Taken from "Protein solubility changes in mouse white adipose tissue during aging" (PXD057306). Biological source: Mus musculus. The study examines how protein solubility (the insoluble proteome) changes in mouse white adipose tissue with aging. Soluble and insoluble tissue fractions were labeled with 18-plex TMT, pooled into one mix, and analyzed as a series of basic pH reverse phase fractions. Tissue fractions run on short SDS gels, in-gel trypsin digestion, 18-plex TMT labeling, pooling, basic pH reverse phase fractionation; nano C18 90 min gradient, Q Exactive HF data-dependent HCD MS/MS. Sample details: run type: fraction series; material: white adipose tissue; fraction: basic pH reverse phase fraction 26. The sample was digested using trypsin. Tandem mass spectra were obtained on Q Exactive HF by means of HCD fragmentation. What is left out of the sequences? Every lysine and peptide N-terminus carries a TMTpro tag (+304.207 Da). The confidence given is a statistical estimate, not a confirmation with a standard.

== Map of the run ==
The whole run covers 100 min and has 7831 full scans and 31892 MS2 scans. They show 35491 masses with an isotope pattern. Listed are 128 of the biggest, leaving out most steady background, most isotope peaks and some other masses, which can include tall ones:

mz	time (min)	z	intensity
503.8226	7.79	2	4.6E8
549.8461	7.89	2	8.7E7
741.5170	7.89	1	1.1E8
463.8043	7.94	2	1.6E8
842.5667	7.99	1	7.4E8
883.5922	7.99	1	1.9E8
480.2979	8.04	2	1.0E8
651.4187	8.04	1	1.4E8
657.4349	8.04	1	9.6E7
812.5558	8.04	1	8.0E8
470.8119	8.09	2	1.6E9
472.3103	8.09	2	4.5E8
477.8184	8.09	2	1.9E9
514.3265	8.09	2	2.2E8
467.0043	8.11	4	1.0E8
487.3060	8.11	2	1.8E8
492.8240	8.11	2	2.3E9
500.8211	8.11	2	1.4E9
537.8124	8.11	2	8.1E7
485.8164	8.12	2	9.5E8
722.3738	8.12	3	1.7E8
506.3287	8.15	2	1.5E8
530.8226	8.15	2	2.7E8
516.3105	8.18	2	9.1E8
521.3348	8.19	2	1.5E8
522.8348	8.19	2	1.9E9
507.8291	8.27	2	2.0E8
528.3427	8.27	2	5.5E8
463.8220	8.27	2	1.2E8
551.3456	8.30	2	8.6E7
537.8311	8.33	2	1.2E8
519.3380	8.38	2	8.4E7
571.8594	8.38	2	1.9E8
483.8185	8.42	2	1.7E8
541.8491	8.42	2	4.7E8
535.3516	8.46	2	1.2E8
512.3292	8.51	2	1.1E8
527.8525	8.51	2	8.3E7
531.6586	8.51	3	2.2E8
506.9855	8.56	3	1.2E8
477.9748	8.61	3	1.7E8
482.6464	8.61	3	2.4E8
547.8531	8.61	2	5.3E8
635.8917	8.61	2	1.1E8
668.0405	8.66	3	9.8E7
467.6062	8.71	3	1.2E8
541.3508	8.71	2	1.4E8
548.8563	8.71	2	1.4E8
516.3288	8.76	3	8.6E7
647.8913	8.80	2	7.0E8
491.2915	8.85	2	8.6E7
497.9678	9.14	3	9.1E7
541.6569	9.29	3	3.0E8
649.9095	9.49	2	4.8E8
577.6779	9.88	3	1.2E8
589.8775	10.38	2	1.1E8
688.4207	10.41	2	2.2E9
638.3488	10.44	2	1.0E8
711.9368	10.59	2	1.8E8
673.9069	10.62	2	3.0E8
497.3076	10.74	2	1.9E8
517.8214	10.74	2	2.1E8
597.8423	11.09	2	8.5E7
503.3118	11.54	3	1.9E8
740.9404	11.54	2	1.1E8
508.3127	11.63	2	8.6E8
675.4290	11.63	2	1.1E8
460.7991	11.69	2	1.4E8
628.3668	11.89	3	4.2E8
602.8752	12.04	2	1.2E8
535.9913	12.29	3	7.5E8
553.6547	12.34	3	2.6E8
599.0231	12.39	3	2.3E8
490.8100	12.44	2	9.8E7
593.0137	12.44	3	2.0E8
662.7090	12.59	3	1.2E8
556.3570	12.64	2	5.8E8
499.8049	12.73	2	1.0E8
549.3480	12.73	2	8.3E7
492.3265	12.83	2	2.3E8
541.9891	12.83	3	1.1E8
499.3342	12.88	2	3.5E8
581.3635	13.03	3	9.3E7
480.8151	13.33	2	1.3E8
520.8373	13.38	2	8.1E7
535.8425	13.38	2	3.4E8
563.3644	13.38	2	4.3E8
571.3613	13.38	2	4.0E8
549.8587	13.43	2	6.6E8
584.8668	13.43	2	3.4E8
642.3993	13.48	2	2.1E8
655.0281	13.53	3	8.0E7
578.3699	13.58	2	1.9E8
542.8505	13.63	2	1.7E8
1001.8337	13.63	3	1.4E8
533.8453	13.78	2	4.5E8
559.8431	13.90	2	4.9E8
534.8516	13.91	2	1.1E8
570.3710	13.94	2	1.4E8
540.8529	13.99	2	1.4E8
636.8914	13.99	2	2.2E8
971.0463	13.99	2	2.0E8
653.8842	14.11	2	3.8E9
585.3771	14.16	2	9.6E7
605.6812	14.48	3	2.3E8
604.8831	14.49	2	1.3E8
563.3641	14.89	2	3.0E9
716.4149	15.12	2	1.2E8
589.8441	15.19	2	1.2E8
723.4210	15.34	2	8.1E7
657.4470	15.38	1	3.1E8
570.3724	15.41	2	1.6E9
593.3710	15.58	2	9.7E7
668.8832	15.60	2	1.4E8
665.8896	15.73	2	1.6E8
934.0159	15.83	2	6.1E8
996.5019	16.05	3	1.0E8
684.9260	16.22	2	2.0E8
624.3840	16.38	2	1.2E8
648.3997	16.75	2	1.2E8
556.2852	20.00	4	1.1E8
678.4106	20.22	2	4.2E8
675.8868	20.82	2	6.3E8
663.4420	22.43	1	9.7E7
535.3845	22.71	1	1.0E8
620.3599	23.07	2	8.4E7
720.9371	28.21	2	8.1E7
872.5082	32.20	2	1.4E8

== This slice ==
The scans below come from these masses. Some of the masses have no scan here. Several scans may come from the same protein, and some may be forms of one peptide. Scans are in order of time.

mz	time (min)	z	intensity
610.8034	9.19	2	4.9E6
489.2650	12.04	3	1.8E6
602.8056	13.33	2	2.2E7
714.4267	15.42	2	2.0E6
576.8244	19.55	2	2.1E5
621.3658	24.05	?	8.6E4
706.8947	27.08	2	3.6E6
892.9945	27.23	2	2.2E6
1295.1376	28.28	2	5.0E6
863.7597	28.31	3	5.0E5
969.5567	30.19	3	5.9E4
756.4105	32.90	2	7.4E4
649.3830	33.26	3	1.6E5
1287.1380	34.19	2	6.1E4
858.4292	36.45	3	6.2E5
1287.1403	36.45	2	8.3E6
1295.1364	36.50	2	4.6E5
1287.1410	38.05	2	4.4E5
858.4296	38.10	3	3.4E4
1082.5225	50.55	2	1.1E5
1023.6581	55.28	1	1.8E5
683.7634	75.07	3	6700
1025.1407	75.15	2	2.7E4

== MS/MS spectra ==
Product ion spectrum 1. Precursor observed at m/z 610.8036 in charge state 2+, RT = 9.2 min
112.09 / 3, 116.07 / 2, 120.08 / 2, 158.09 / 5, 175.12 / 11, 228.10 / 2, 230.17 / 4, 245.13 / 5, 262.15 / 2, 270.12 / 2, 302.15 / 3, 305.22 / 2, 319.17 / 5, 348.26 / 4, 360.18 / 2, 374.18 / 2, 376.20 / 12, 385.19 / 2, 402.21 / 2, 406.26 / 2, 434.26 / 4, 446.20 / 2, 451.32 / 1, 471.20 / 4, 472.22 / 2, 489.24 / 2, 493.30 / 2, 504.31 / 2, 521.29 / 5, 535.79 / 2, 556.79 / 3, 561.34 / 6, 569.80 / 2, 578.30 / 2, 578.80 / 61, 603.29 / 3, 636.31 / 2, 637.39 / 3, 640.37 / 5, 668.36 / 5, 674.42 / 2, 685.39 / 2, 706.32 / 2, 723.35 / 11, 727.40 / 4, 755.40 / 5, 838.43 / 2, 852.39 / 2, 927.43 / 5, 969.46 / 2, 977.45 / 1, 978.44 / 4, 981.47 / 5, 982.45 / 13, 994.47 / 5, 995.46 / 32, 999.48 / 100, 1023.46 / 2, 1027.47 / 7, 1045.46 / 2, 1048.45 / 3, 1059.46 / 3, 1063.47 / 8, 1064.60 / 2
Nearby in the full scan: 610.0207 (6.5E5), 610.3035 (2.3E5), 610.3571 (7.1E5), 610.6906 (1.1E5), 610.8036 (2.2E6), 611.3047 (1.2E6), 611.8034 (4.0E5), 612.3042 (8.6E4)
Candidate sequences:
1. ESFSM(ox)GSR	very likely
Protein: Seminal vesicle secretory protein 4 (Svs4, P18419)
Assignments: Imm-R-NH3 = 112.09 | Imm-F = 120.08 | y1-NH3 = 158.09 | y1 = 175.12 | y2-NH3 = 245.13 | y2 = 262.15 | y3-NH3 = 302.15 | intact tag = 305.22 | y3 = 319.17 | y4-CH4SO = 402.21 | a1 = 406.26 | b1 = 434.26 | y5-CH4SO = 489.24 | a2 = 493.30 | b2 = 521.29 | parent-CH4SO++ = 578.80 | y6-CH4SO = 636.31 | a3 = 640.37 | b3 = 668.36 | y7-CH4SO = 723.35 | a4 = 727.40 | b4 = 755.40 | b5-CH4SO = 838.43

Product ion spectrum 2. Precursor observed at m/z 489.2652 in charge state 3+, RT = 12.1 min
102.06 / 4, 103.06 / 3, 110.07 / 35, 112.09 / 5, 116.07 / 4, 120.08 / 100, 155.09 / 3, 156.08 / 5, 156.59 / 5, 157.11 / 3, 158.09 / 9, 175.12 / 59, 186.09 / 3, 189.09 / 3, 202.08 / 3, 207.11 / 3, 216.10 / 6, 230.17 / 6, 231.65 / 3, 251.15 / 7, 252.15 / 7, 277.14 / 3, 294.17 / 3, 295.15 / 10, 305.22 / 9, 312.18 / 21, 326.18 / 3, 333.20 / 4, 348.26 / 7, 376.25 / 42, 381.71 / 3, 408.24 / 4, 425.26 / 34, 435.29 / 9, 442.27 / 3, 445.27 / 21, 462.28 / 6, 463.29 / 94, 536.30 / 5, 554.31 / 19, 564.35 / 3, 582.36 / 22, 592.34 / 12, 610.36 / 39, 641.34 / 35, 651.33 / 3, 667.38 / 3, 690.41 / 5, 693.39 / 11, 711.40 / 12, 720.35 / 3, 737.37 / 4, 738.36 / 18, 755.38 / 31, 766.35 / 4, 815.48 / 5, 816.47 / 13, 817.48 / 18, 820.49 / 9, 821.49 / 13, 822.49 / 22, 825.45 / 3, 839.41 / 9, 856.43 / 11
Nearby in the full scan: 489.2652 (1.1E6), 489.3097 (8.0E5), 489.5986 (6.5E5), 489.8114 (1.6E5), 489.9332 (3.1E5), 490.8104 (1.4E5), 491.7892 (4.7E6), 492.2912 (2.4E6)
Candidate sequences:
1. ASFTNSELHR	near certain
Protein: Tyrosine-protein phosphatase non-receptor type 23 (Ptpn23, Q6PB44)
Assignments: Imm-E = 102.06 | Imm-H = 110.07 | Imm-R-NH3 = 112.09 | Imm-F = 120.08 | y2++ = 156.59 | y1-H2O = 157.11 | y1-NH3 = 158.09 | y1 = 175.12 | internal-NS = 202.08 | internal-TN = 216.10 | internal-LH = 251.15 | y2-H2O = 294.17 | y2-NH3 = 295.15 | intact tag = 305.22 | y2 = 312.18 | a1 = 348.26 | b1 = 376.25 | y3-NH3 = 408.24 | y3 = 425.26 | a2 = 435.29 | b2-H2O = 445.27 | b2 = 463.29 | y4-H2O = 536.30 | y4 = 554.31 | a3 = 582.36 | b3-H2O = 592.34 | b3 = 610.36 | y5 = 641.34 | b4-H2O = 693.39 | b4 = 711.40 | y6-H2O = 737.37 | y6-NH3 = 738.36 | y6 = 755.38 | b5 = 825.45 | y7-NH3 = 839.41 | y7 = 856.43

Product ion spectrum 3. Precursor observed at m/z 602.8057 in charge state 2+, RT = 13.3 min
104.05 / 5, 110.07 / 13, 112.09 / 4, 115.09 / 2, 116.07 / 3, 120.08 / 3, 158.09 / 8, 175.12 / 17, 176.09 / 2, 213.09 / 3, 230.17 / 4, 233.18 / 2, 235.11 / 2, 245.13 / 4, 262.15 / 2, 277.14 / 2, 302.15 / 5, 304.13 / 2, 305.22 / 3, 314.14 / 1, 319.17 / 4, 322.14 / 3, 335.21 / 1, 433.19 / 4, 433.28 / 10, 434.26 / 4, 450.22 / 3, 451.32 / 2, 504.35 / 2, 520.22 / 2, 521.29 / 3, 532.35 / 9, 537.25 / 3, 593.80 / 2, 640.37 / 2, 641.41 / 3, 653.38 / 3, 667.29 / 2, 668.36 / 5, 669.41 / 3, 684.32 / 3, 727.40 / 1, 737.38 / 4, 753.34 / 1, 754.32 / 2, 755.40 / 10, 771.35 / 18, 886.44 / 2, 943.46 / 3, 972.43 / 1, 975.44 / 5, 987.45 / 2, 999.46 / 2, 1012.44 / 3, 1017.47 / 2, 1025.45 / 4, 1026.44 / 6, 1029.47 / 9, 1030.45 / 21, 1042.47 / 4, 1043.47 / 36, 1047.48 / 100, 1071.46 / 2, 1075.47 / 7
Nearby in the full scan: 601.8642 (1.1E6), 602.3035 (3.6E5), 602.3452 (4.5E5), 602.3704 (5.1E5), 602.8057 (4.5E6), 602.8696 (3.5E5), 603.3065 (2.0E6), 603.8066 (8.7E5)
Relative to scan 1, this peptide measures about 16.00 Da lighter. The peaks in common include scan 1's b1, b2, b3, b4, y1, y2 and y3.
Candidate sequences:
1. ESFSMGSR	near certain
Protein: Seminal vesicle secretory protein 4 (Svs4, P18419)
Assignments: Imm-M = 104.05 | Imm-R-NH3 = 112.09 | Imm-F = 120.08 | y1-NH3 = 158.09 | y1 = 175.12 | y2-NH3 = 245.13 | y2 = 262.15 | y3-NH3 = 302.15 | internal-SFS-H2O = 304.13 | intact tag = 305.22 | y3 = 319.17 | internal-SFS = 322.14 | y4-NH3 = 433.19 | b1 = 434.26 | y4 = 450.22 | y5-NH3 = 520.22 | b2 = 521.29 | y5 = 537.25 | parent-H2O++ = 593.80 | a3 = 640.37 | y6-NH3 = 667.29 | b3 = 668.36 | y6 = 684.32 | a4 = 727.40 | b4-H2O = 737.38 | y7-H2O = 753.34 | y7-NH3 = 754.32 | b4 = 755.40 | y7 = 771.35 | b5 = 886.44 | b6 = 943.46

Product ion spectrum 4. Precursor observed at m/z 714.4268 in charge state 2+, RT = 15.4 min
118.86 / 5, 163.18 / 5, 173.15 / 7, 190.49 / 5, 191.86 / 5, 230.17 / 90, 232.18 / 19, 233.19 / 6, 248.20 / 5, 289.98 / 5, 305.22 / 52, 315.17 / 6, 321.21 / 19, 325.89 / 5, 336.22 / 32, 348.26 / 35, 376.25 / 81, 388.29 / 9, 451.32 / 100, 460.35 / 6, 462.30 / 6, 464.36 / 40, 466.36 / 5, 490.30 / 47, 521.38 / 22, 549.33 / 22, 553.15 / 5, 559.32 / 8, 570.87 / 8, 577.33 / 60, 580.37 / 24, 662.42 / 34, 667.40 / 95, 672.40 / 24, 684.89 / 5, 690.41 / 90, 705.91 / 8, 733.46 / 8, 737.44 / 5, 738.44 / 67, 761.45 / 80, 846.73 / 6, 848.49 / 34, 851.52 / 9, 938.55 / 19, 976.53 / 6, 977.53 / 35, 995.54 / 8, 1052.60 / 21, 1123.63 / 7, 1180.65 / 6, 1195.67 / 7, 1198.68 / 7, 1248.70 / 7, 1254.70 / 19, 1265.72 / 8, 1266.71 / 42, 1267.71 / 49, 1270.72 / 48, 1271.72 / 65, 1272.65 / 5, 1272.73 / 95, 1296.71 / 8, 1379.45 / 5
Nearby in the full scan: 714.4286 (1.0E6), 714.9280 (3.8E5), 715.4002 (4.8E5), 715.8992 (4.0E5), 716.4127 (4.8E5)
Candidate sequences:
1. ANSLASEK	near certain
Protein: TBC1 domain family member 4 (Tbc1d4, Q8BYJ6)
Assignments: intact tag = 305.22 | internal-NSL = 315.17 | a1 = 348.26 | b1 = 376.25 | y1 = 451.32 | a2 = 462.30 | b2 = 490.30 | a3 = 549.33 | b3-H2O = 559.32 | b3 = 577.33 | y2 = 580.37 | a4 = 662.42 | y3 = 667.40 | b4-H2O = 672.40 | b4 = 690.41 | parent-NH3++ = 705.91 | a5 = 733.46 | y4 = 738.44 | b5 = 761.45 | b6 = 848.49 | y5 = 851.52 | y6 = 938.55 | b7 = 977.53 | y7 = 1052.60

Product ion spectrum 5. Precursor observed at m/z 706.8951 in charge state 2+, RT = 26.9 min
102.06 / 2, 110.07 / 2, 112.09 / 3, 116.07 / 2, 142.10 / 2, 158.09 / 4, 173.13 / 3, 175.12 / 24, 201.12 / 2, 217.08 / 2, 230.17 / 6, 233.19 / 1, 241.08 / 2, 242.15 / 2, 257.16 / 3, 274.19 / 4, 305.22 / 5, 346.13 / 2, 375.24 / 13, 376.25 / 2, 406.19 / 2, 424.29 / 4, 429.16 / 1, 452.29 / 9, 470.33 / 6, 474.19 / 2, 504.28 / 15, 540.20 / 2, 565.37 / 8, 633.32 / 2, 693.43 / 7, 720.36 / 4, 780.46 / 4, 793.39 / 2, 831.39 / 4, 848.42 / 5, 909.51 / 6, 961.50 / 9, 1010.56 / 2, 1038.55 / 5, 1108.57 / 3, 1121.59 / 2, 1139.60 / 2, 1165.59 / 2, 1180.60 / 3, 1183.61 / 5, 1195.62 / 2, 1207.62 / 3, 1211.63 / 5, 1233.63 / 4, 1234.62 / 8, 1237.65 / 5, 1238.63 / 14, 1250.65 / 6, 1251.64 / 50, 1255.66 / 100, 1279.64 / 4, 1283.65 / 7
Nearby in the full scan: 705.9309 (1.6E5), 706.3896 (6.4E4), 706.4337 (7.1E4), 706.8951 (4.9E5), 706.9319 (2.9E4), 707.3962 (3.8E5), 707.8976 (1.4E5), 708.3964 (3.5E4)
Candidate sequences:
1. FLQSEETVR	near certain
Protein: Seminal vesicle secretory protein 4 (Svs4, P18419)
Assignments: Imm-E = 102.06 | Imm-R-NH3 = 112.09 | y1-NH3 = 158.09 | y1 = 175.12 | y2-NH3 = 257.16 | y2 = 274.19 | intact tag = 305.22 | internal-SEE = 346.13 | y3 = 375.24 | a1 = 424.29 | b1 = 452.29 | internal-QSEE = 474.19 | y4 = 504.28 | b2 = 565.37 | y5 = 633.32 | b3 = 693.43 | y6 = 720.36 | b4 = 780.46 | y7-NH3 = 831.39 | y7 = 848.42 | b5 = 909.51 | y8 = 961.50 | a6 = 1010.56 | b6 = 1038.55 | b7-H2O = 1121.59 | b7 = 1139.60

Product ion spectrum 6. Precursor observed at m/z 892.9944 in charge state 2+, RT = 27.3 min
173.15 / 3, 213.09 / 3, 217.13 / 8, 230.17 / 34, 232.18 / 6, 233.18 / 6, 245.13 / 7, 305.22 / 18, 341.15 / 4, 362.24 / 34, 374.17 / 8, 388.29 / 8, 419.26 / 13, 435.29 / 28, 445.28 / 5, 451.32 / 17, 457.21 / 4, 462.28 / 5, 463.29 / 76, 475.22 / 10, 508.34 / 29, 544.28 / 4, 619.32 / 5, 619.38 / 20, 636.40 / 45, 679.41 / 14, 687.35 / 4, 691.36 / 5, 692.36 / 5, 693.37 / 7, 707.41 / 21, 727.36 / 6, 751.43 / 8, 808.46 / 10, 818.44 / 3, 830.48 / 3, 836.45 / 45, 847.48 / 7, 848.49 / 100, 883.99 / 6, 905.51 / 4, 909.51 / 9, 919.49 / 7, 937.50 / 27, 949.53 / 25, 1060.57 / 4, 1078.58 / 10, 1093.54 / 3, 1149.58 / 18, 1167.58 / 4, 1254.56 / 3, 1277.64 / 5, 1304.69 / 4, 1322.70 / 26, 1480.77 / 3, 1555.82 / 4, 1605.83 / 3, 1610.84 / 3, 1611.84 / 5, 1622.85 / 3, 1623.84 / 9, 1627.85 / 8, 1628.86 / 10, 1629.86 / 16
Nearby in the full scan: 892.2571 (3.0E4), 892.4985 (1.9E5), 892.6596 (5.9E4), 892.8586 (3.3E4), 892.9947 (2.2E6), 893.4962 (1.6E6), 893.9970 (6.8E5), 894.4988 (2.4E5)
Candidate sequences:
1. GTPFETPDQGK	near certain
Protein: ORM1-like protein 2 (Ormdl2, Q9CQZ0) (or a close relative)
Assignments: internal-PD = 213.09 | internal-PF-CO = 217.13 | internal-PF = 245.13 | intact tag = 305.22 | internal-PDQ = 341.15 | b1 = 362.24 | internal-PFE = 374.17 | a2 = 435.29 | b2-H2O = 445.28 | y1 = 451.32 | b2 = 463.29 | internal-TPFE = 475.22 | y2 = 508.34 | y3-NH3 = 619.38 | y3 = 636.40 | a4 = 679.41 | b4 = 707.41 | y4 = 751.43 | a5 = 808.46 | b5-H2O = 818.44 | y5-H2O = 830.48 | b5 = 836.45 | y5 = 848.49 | parent-H2O++ = 883.99 | a6 = 909.51 | b6-H2O = 919.49 | b6 = 937.50 | y6 = 949.53 | y7-H2O = 1060.57 | y7 = 1078.58 | b8 = 1149.58 | b9 = 1277.64 | y9-H2O = 1304.69 | y9 = 1322.70

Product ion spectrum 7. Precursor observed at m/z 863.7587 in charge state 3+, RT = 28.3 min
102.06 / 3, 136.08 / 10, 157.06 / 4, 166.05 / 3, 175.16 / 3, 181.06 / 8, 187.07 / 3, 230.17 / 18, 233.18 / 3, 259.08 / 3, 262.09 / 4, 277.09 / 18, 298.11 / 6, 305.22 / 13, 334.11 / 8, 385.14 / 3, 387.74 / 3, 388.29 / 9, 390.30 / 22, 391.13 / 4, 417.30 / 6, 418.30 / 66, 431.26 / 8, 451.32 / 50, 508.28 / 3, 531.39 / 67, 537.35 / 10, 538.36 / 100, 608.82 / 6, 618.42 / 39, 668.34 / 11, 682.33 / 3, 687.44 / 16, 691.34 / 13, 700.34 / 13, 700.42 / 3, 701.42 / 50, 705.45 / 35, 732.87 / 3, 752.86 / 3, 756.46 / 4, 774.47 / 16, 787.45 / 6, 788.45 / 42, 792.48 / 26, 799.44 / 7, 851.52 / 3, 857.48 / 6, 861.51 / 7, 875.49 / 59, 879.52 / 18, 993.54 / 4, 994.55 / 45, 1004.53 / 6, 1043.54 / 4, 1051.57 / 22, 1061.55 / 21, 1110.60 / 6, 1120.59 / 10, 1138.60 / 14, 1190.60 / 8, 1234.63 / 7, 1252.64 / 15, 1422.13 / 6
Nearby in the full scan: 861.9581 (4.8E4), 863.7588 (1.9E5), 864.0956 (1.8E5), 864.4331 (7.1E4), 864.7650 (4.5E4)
Candidate sequences:
1. IISSSSDGSNM(ox)EGESSYSK	near certain
Protein: Seminal vesicle secretory protein 4 (Svs4, P18419)
Assignments: Imm-E = 102.06 | Imm-Y = 136.08 | internal-EG = 187.07 | internal-M(ox)E-H2O = 259.08 | internal-NM(ox) = 262.09 | internal-M(ox)E = 277.09 | intact tag = 305.22 | internal-M(ox)EG = 334.11 | a1 = 390.30 | internal-NM(ox)E = 391.13 | b1 = 418.30 | y1 = 451.32 | b2 = 531.39 | y2 = 538.36 | b3 = 618.42 | b4-H2O = 687.44 | y3 = 701.42 | b4 = 705.45 | b5-H2O = 774.47 | y4 = 788.45 | b5 = 792.48 | a6 = 851.52 | y5-H2O = 857.48 | b6-H2O = 861.51 | y5 = 875.49 | b6 = 879.52 | b7 = 994.55 | y6 = 1004.53 | y7-H2O = 1043.54 | b8 = 1051.57 | y7 = 1061.55 | a9 = 1110.60 | b9-H2O = 1120.59 | b9 = 1138.60 | y8 = 1190.60 | b10-H2O = 1234.63 | b10 = 1252.64

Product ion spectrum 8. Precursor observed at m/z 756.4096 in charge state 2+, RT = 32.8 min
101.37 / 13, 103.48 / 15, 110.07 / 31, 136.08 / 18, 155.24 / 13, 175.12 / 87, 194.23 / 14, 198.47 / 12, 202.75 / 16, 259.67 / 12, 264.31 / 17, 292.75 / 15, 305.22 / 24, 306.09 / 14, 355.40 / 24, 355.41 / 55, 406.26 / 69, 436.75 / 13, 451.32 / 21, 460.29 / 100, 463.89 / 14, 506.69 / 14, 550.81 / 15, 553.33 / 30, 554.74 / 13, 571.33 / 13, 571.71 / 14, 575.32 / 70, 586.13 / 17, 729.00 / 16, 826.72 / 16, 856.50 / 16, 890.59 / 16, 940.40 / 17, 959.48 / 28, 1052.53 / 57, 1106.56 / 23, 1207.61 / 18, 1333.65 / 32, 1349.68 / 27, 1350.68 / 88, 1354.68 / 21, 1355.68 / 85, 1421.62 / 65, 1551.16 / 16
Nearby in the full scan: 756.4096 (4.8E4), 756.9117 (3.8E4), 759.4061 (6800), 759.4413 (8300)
Candidate sequences:
1. TFPSAEDVVSR	near certain
Protein: Lysine-specific demethylase PHF2 (Phf2, Q9WTU0)
Assignments: y1 = 175.12 | intact tag = 305.22 | b1 = 406.26 | y4 = 460.29 | b2 = 553.33 | y5 = 575.32 | y9 = 959.48 | b7 = 1052.53 | y10 = 1106.56

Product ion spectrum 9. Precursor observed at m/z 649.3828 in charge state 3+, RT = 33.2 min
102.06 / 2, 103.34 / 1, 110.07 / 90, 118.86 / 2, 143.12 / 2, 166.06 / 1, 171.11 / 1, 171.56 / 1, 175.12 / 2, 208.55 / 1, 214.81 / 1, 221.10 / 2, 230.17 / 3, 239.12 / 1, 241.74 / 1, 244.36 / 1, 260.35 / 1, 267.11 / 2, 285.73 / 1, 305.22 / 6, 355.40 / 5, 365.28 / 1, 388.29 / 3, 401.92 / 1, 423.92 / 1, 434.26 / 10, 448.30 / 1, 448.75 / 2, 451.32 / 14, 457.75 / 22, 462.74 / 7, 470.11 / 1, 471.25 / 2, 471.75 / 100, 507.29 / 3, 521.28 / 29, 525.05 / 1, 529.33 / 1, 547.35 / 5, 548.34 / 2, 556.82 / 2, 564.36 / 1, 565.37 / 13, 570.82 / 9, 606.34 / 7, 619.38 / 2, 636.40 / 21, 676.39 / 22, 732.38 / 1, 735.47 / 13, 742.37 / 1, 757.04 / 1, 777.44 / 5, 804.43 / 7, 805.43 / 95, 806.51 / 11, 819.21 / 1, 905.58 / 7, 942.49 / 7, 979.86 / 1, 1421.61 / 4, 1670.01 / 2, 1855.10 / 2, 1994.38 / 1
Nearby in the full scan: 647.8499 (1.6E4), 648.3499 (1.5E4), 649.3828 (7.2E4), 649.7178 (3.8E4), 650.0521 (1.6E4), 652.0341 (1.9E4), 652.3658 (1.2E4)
Candidate sequences:
1. ELEEHVVAVANK	near certain
Protein: Trafficking protein particle complex 8 (Trappc8, A0A286YCX6)
Assignments: Imm-E = 102.06 | Imm-H = 110.07 | internal-VA-CO = 143.12 | internal-VA = 171.11 | internal-EH-CO = 239.12 | internal-EH = 267.11 | intact tag = 305.22 | b1 = 434.26 | y1 = 451.32 | b5-H2O++ = 462.74 | b5++ = 471.75 | b6++ = 521.28 | b2-H2O = 529.33 | b2 = 547.35 | y2-NH3 = 548.34 | y2 = 565.37 | b7++ = 570.82 | b8++ = 606.34 | y3-NH3 = 619.38 | y3 = 636.40 | b3 = 676.39 | y4 = 735.47 | a4 = 777.44 | b4 = 805.43 | y5 = 806.51 | y6 = 905.58 | b5 = 942.49

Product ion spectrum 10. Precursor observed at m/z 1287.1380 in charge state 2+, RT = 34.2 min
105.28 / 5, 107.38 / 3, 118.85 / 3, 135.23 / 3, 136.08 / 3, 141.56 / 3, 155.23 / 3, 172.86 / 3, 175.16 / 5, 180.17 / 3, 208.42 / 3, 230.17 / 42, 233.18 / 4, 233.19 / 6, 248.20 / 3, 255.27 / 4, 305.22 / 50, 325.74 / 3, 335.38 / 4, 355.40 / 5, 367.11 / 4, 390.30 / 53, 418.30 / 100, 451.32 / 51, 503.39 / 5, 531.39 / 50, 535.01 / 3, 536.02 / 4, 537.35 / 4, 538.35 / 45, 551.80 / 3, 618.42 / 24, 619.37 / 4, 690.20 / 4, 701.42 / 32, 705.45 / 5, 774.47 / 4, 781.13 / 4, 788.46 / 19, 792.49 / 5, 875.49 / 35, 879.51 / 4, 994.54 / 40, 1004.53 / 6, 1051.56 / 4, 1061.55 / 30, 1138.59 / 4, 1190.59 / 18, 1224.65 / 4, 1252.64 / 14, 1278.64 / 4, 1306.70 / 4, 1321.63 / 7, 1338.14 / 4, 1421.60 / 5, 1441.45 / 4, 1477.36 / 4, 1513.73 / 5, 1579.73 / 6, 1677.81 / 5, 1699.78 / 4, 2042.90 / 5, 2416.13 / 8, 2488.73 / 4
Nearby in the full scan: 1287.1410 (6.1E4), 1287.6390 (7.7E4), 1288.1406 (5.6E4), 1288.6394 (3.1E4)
Against scan 7, this peptide measures about 15.99 Da lighter. The peaks in common include scan 7's y1, y2, y3, y4, y5, y6, y7 and y8.
Candidate sequences:
1. IISSSSDGSNMEGESSYSK	near certain
Protein: Seminal vesicle secretory protein 4 (Svs4, P18419)
Assignments: Imm-Y = 136.08 | intact tag = 305.22 | a1 = 390.30 | b1 = 418.30 | y1 = 451.32 | a2 = 503.39 | b2 = 531.39 | y2 = 538.35 | b3 = 618.42 | y3 = 701.42 | b4 = 705.45 | b5-H2O = 774.47 | y4 = 788.46 | b5 = 792.49 | y5 = 875.49 | b6 = 879.51 | b7 = 994.54 | y6 = 1004.53 | b8 = 1051.56 | y7 = 1061.55 | b9 = 1138.59 | y8 = 1190.59 | a10 = 1224.65 | b10 = 1252.64 | y9 = 1321.63 | y12 = 1579.73 | y17 = 2042.90

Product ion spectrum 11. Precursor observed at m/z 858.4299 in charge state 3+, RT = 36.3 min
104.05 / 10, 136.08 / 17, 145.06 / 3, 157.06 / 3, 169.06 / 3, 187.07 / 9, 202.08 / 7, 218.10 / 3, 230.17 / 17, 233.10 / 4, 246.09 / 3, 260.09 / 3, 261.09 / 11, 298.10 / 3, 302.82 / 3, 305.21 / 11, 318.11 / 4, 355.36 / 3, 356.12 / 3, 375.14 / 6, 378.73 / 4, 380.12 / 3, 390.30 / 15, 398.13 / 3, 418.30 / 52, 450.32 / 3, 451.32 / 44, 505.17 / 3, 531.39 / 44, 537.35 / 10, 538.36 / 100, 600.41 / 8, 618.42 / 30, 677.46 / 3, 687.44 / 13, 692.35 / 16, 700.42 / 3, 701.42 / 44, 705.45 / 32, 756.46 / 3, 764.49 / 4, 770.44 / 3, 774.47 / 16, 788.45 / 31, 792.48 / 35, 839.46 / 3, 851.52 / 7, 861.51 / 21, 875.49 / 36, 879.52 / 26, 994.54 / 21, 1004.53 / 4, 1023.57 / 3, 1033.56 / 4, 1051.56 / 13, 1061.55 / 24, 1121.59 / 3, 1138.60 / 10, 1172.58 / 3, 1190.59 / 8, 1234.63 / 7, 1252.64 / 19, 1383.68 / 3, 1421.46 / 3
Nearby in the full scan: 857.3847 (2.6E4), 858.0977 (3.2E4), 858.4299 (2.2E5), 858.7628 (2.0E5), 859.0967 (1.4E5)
Same neutral mass as scan 10, at another charge, but 2 min later. The peaks in common include scan 10's y1, y2, y3, y4, y5, y6, y7 and y8.
Candidate sequences:
1. IISSSSDGSNMEGESSYSK	near certain
Protein: Seminal vesicle secretory protein 4 (Svs4, P18419)
Assignments: Imm-M = 104.05 | Imm-Y = 136.08 | internal-GS = 145.06 | internal-EG-H2O = 169.06 | internal-EG = 187.07 | internal-SN = 202.08 | internal-NM-CO = 218.10 | internal-ME-CO = 233.10 | internal-NM = 246.09 | internal-SDG = 260.09 | internal-ME = 261.09 | intact tag = 305.21 | internal-MEG = 318.11 | internal-NME = 375.14 | a1 = 390.30 | b1 = 418.30 | y1 = 451.32 | b2 = 531.39 | y2 = 538.36 | b3-H2O = 600.41 | b3 = 618.42 | a4 = 677.46 | b4-H2O = 687.44 | y3 = 701.42 | b4 = 705.45 | a5 = 764.49 | y4-H2O = 770.44 | b5-H2O = 774.47 | y4 = 788.45 | b5 = 792.48 | a6 = 851.52 | b6-H2O = 861.51 | y5 = 875.49 | b6 = 879.52 | b7 = 994.54 | y6 = 1004.53 | a8 = 1023.57 | b8-H2O = 1033.56 | b8 = 1051.56 | y7 = 1061.55 | b9 = 1138.60 | y8-H2O = 1172.58 | y8 = 1190.59 | b10-H2O = 1234.63 | b10 = 1252.64 | b11 = 1383.68

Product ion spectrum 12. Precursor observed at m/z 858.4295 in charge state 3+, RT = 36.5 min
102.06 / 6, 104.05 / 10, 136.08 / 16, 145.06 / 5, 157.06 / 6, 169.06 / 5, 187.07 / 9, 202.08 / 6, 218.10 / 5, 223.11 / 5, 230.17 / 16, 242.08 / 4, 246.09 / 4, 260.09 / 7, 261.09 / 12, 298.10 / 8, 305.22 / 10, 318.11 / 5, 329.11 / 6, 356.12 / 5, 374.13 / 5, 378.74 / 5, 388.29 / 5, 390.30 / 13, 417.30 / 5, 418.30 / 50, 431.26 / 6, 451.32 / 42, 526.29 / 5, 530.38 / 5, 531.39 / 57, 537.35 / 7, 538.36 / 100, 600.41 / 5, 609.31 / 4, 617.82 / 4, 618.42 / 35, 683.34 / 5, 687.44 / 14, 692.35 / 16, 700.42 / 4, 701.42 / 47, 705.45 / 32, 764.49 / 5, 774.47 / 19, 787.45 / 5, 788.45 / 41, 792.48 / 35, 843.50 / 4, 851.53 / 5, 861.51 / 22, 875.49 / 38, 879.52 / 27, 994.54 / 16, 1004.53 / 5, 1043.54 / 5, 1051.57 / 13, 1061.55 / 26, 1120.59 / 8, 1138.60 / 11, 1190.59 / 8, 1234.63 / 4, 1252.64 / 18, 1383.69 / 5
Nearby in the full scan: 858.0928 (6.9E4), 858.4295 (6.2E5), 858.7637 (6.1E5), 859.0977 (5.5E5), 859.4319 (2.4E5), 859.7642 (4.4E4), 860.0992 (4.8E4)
Same precursor as scan 11 and at about the same time. Shared peaks include that scan's y1, y2, y3, y4, y5, y6, y7 and y8.
Candidate sequences:
1. IISSSSDGSNMEGESSYSK	near certain
Protein: Seminal vesicle secretory protein 4 (Svs4, P18419)
Assignments: Imm-E = 102.06 | Imm-M = 104.05 | Imm-Y = 136.08 | internal-GS = 145.06 | internal-EG-H2O = 169.06 | internal-EG = 187.07 | internal-SN = 202.08 | internal-NM-CO = 218.10 | internal-SDG-H2O = 242.08 | internal-NM = 246.09 | internal-SDG = 260.09 | internal-ME = 261.09 | intact tag = 305.22 | internal-MEG = 318.11 | internal-DGSN = 374.13 | a1 = 390.30 | b1 = 418.30 | y1 = 451.32 | b2 = 531.39 | y2 = 538.36 | b3-H2O = 600.41 | b3 = 618.42 | b4-H2O = 687.44 | y3 = 701.42 | b4 = 705.45 | a5 = 764.49 | b5-H2O = 774.47 | y4 = 788.45 | b5 = 792.48 | a6 = 851.53 | b6-H2O = 861.51 | y5 = 875.49 | b6 = 879.52 | b7 = 994.54 | y6 = 1004.53 | y7-H2O = 1043.54 | b8 = 1051.57 | y7 = 1061.55 | b9-H2O = 1120.59 | b9 = 1138.60 | y8 = 1190.59 | b10-H2O = 1234.63 | b10 = 1252.64 | b11 = 1383.69

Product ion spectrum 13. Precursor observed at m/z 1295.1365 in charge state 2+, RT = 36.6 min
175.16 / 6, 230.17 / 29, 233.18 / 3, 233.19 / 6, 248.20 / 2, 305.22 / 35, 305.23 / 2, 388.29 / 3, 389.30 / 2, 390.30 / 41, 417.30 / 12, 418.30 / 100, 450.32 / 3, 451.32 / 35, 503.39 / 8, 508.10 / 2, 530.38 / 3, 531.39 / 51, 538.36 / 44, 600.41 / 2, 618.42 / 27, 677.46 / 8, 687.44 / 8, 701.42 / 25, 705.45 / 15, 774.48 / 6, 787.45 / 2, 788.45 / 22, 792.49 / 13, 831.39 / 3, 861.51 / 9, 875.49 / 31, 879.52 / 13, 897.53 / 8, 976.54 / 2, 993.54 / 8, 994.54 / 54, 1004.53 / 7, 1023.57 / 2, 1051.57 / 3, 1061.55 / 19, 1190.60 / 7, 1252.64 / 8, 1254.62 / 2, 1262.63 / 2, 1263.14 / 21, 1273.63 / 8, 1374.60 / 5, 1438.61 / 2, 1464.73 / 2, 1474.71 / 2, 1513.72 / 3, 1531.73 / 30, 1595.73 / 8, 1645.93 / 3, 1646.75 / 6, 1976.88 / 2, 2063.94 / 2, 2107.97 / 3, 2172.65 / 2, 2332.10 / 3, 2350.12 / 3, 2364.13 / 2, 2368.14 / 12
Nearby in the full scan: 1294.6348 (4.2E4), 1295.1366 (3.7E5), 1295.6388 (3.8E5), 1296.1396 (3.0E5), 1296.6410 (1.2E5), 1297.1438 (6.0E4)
Same neutral mass as scan 7, in a different charge state, but 8 min later. Shared peaks include that scan's y1, y2, y3, y4, y5, y6, y7 and y8.
Candidate sequences:
1. IISSSSDGSNM(ox)EGESSYSK	near certain
Protein: Seminal vesicle secretory protein 4 (Svs4, P18419)
Assignments: intact tag = 305.22 | a1 = 390.30 | b1 = 418.30 | y1 = 451.32 | a2 = 503.39 | b2 = 531.39 | y2 = 538.36 | b3-H2O = 600.41 | b3 = 618.42 | a4 = 677.46 | b4-H2O = 687.44 | y3 = 701.42 | b4 = 705.45 | b5-H2O = 774.48 | y4 = 788.45 | b5 = 792.49 | b6-H2O = 861.51 | y5 = 875.49 | b6 = 879.52 | b7-H2O = 976.54 | b7 = 994.54 | y6 = 1004.53 | a8 = 1023.57 | b8 = 1051.57 | y7 = 1061.55 | y8 = 1190.60 | b10 = 1252.64 | parent-CH4SO++ = 1263.14 | y9-CH4SO = 1273.63 | b12-CH4SO = 1464.73 | y11-CH4SO = 1474.71 | y12-CH4SO = 1531.73 | y12 = 1595.73 | y13-CH4SO = 1646.75 | y18-CH4SO = 2107.97

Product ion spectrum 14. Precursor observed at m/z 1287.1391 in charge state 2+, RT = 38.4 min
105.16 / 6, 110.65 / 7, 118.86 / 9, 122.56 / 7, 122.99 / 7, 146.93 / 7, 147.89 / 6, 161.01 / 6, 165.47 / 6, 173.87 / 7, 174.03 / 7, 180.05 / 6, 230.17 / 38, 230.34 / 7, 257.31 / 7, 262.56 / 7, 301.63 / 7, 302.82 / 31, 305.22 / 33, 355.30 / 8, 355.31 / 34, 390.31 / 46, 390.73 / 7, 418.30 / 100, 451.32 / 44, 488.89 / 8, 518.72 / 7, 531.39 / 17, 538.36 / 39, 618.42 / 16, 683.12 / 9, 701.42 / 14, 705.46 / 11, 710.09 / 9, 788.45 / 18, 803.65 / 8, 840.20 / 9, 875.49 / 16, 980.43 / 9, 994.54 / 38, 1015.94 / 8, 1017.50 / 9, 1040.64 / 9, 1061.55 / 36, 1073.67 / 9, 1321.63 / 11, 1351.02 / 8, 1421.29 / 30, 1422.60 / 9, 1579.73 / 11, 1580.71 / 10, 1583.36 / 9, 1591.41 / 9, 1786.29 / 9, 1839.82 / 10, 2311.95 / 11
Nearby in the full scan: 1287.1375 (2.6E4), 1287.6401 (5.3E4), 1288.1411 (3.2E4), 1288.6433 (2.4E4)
The same precursor as scan 10, but 4 min later. Shared peaks include scan 10's y1, y2, y3, y4, y5, y7, y9 and y12.
Candidate sequences:
1. IISSSSDGSNMEGESSYSK	near certain
Protein: Seminal vesicle secretory protein 4 (Svs4, P18419)
Assignments: intact tag = 305.22 | a1 = 390.31 | b1 = 418.30 | y1 = 451.32 | b2 = 531.39 | y2 = 538.36 | b3 = 618.42 | y3 = 701.42 | b4 = 705.46 | y4 = 788.45 | y5 = 875.49 | b7 = 994.54 | y7 = 1061.55 | y9 = 1321.63 | y12 = 1579.73

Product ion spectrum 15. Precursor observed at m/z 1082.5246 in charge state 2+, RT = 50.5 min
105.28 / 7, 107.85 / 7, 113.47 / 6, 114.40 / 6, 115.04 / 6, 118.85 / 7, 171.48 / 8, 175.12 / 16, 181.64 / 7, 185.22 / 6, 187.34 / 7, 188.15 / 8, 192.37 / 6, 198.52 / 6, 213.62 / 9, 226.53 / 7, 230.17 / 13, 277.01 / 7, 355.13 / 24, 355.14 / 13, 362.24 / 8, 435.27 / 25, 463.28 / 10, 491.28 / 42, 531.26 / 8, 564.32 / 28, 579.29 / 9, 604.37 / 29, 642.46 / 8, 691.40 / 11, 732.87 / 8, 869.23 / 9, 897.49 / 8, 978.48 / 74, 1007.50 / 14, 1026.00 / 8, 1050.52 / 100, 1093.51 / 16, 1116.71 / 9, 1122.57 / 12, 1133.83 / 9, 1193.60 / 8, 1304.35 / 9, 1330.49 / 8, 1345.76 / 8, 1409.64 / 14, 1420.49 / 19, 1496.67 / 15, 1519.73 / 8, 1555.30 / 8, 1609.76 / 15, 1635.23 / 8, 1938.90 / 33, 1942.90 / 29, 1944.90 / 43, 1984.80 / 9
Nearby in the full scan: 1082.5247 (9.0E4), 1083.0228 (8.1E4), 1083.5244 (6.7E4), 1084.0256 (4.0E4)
Candidate sequences:
1. GEISSTQDAM(ox)MEEIFR	toss-up
2. GEISSTQDAMM(ox)EEIFR	toss-up
Same sequence; the site is what is uncertain.
Protein: Bleomycin hydrolase (Blmh, Q8R016)
Assignments, taking the likeliest candidate: y1 = 175.12 | b1 = 362.24 | y3 = 435.27 | a2 = 463.28 | b2 = 491.28 | y4 = 564.32 | b3 = 604.37 | b4 = 691.40 | y8-CH4SO = 978.48 | parent-CH4SO++ = 1050.52 | y9-CH4SO = 1093.51 | b8 = 1122.57 | b9 = 1193.60 | y12-CH4SO = 1409.64 | y13-CH4SO = 1496.67 | y14-CH4SO = 1609.76

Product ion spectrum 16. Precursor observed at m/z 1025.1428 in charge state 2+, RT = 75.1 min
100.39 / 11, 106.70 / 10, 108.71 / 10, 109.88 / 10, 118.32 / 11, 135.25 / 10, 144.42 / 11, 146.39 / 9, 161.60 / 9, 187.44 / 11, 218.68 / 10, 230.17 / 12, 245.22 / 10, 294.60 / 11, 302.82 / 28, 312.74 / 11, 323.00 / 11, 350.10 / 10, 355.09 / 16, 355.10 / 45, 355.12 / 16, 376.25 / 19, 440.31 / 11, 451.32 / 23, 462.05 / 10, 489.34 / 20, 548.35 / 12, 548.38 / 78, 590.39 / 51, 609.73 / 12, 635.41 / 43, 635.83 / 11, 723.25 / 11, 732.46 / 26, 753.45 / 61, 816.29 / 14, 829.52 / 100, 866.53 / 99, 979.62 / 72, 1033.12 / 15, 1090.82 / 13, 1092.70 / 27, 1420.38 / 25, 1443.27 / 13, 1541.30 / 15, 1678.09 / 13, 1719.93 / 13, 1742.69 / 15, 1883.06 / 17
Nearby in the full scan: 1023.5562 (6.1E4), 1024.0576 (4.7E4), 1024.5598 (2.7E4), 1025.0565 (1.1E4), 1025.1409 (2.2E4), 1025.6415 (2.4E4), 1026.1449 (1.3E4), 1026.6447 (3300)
Candidate sequences:
1. ALTYLLLQPPSPK	near certain
Protein: WD repeat-containing protein 7 (Wdr7, Q920I9)
Assignments: b1 = 376.25 | y1 = 451.32 | b2 = 489.34 | y2 = 548.38 | b3 = 590.39 | y3 = 635.41 | y4 = 732.46 | b4 = 753.45 | y5 = 829.52 | b5 = 866.53 | b6 = 979.62 | b7 = 1092.70

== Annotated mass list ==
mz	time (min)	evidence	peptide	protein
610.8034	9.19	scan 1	ESFSM(ox)GSR	Svs4
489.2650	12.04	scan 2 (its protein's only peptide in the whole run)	ASFTNSELHR	Ptpn23 (rests on one peptide)
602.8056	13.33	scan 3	ESFSMGSR	Svs4
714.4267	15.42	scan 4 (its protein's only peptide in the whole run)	ANSLASEK	Tbc1d4 (rests on one peptide)
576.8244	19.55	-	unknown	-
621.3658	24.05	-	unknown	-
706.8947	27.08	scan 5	FLQSEETVR	Svs4
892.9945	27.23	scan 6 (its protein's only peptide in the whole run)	GTPFETPDQGK	Ormdl2 (or a close relative) (rests on one peptide)
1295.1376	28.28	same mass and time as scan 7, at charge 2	IISSSSDGSNM(ox)EGESSYSK	Svs4
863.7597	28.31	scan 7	IISSSSDGSNM(ox)EGESSYSK	Svs4
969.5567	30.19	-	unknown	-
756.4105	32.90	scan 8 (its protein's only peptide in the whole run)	TFPSAEDVVSR	Phf2 (rests on one peptide)
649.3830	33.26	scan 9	ELEEHVVAVANK	Trappc8
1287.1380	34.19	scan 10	IISSSSDGSNMEGESSYSK	Svs4
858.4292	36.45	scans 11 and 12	IISSSSDGSNMEGESSYSK	Svs4
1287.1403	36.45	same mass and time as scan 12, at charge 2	IISSSSDGSNMEGESSYSK	Svs4
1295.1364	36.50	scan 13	IISSSSDGSNM(ox)EGESSYSK	Svs4
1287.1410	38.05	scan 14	IISSSSDGSNMEGESSYSK	Svs4
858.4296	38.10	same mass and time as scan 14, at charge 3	IISSSSDGSNMEGESSYSK	Svs4
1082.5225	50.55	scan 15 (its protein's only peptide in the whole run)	GEISSTQDAM(ox)MEEIFR (site uncertain)	Blmh (rests on one peptide)
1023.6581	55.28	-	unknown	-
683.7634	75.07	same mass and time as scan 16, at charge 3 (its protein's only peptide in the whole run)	ALTYLLLQPPSPK	Wdr7 (rests on one peptide)
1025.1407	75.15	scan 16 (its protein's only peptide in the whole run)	ALTYLLLQPPSPK	Wdr7 (rests on one peptide)

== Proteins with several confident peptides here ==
- Scans 1, 3, 5, 7, 10, 11, 12, 13 and 14: 3 peptides of Seminal vesicle secretory protein 4 (Svs4, P18419). These scans cover residues 28-44 and 83-101 of its 113 residues.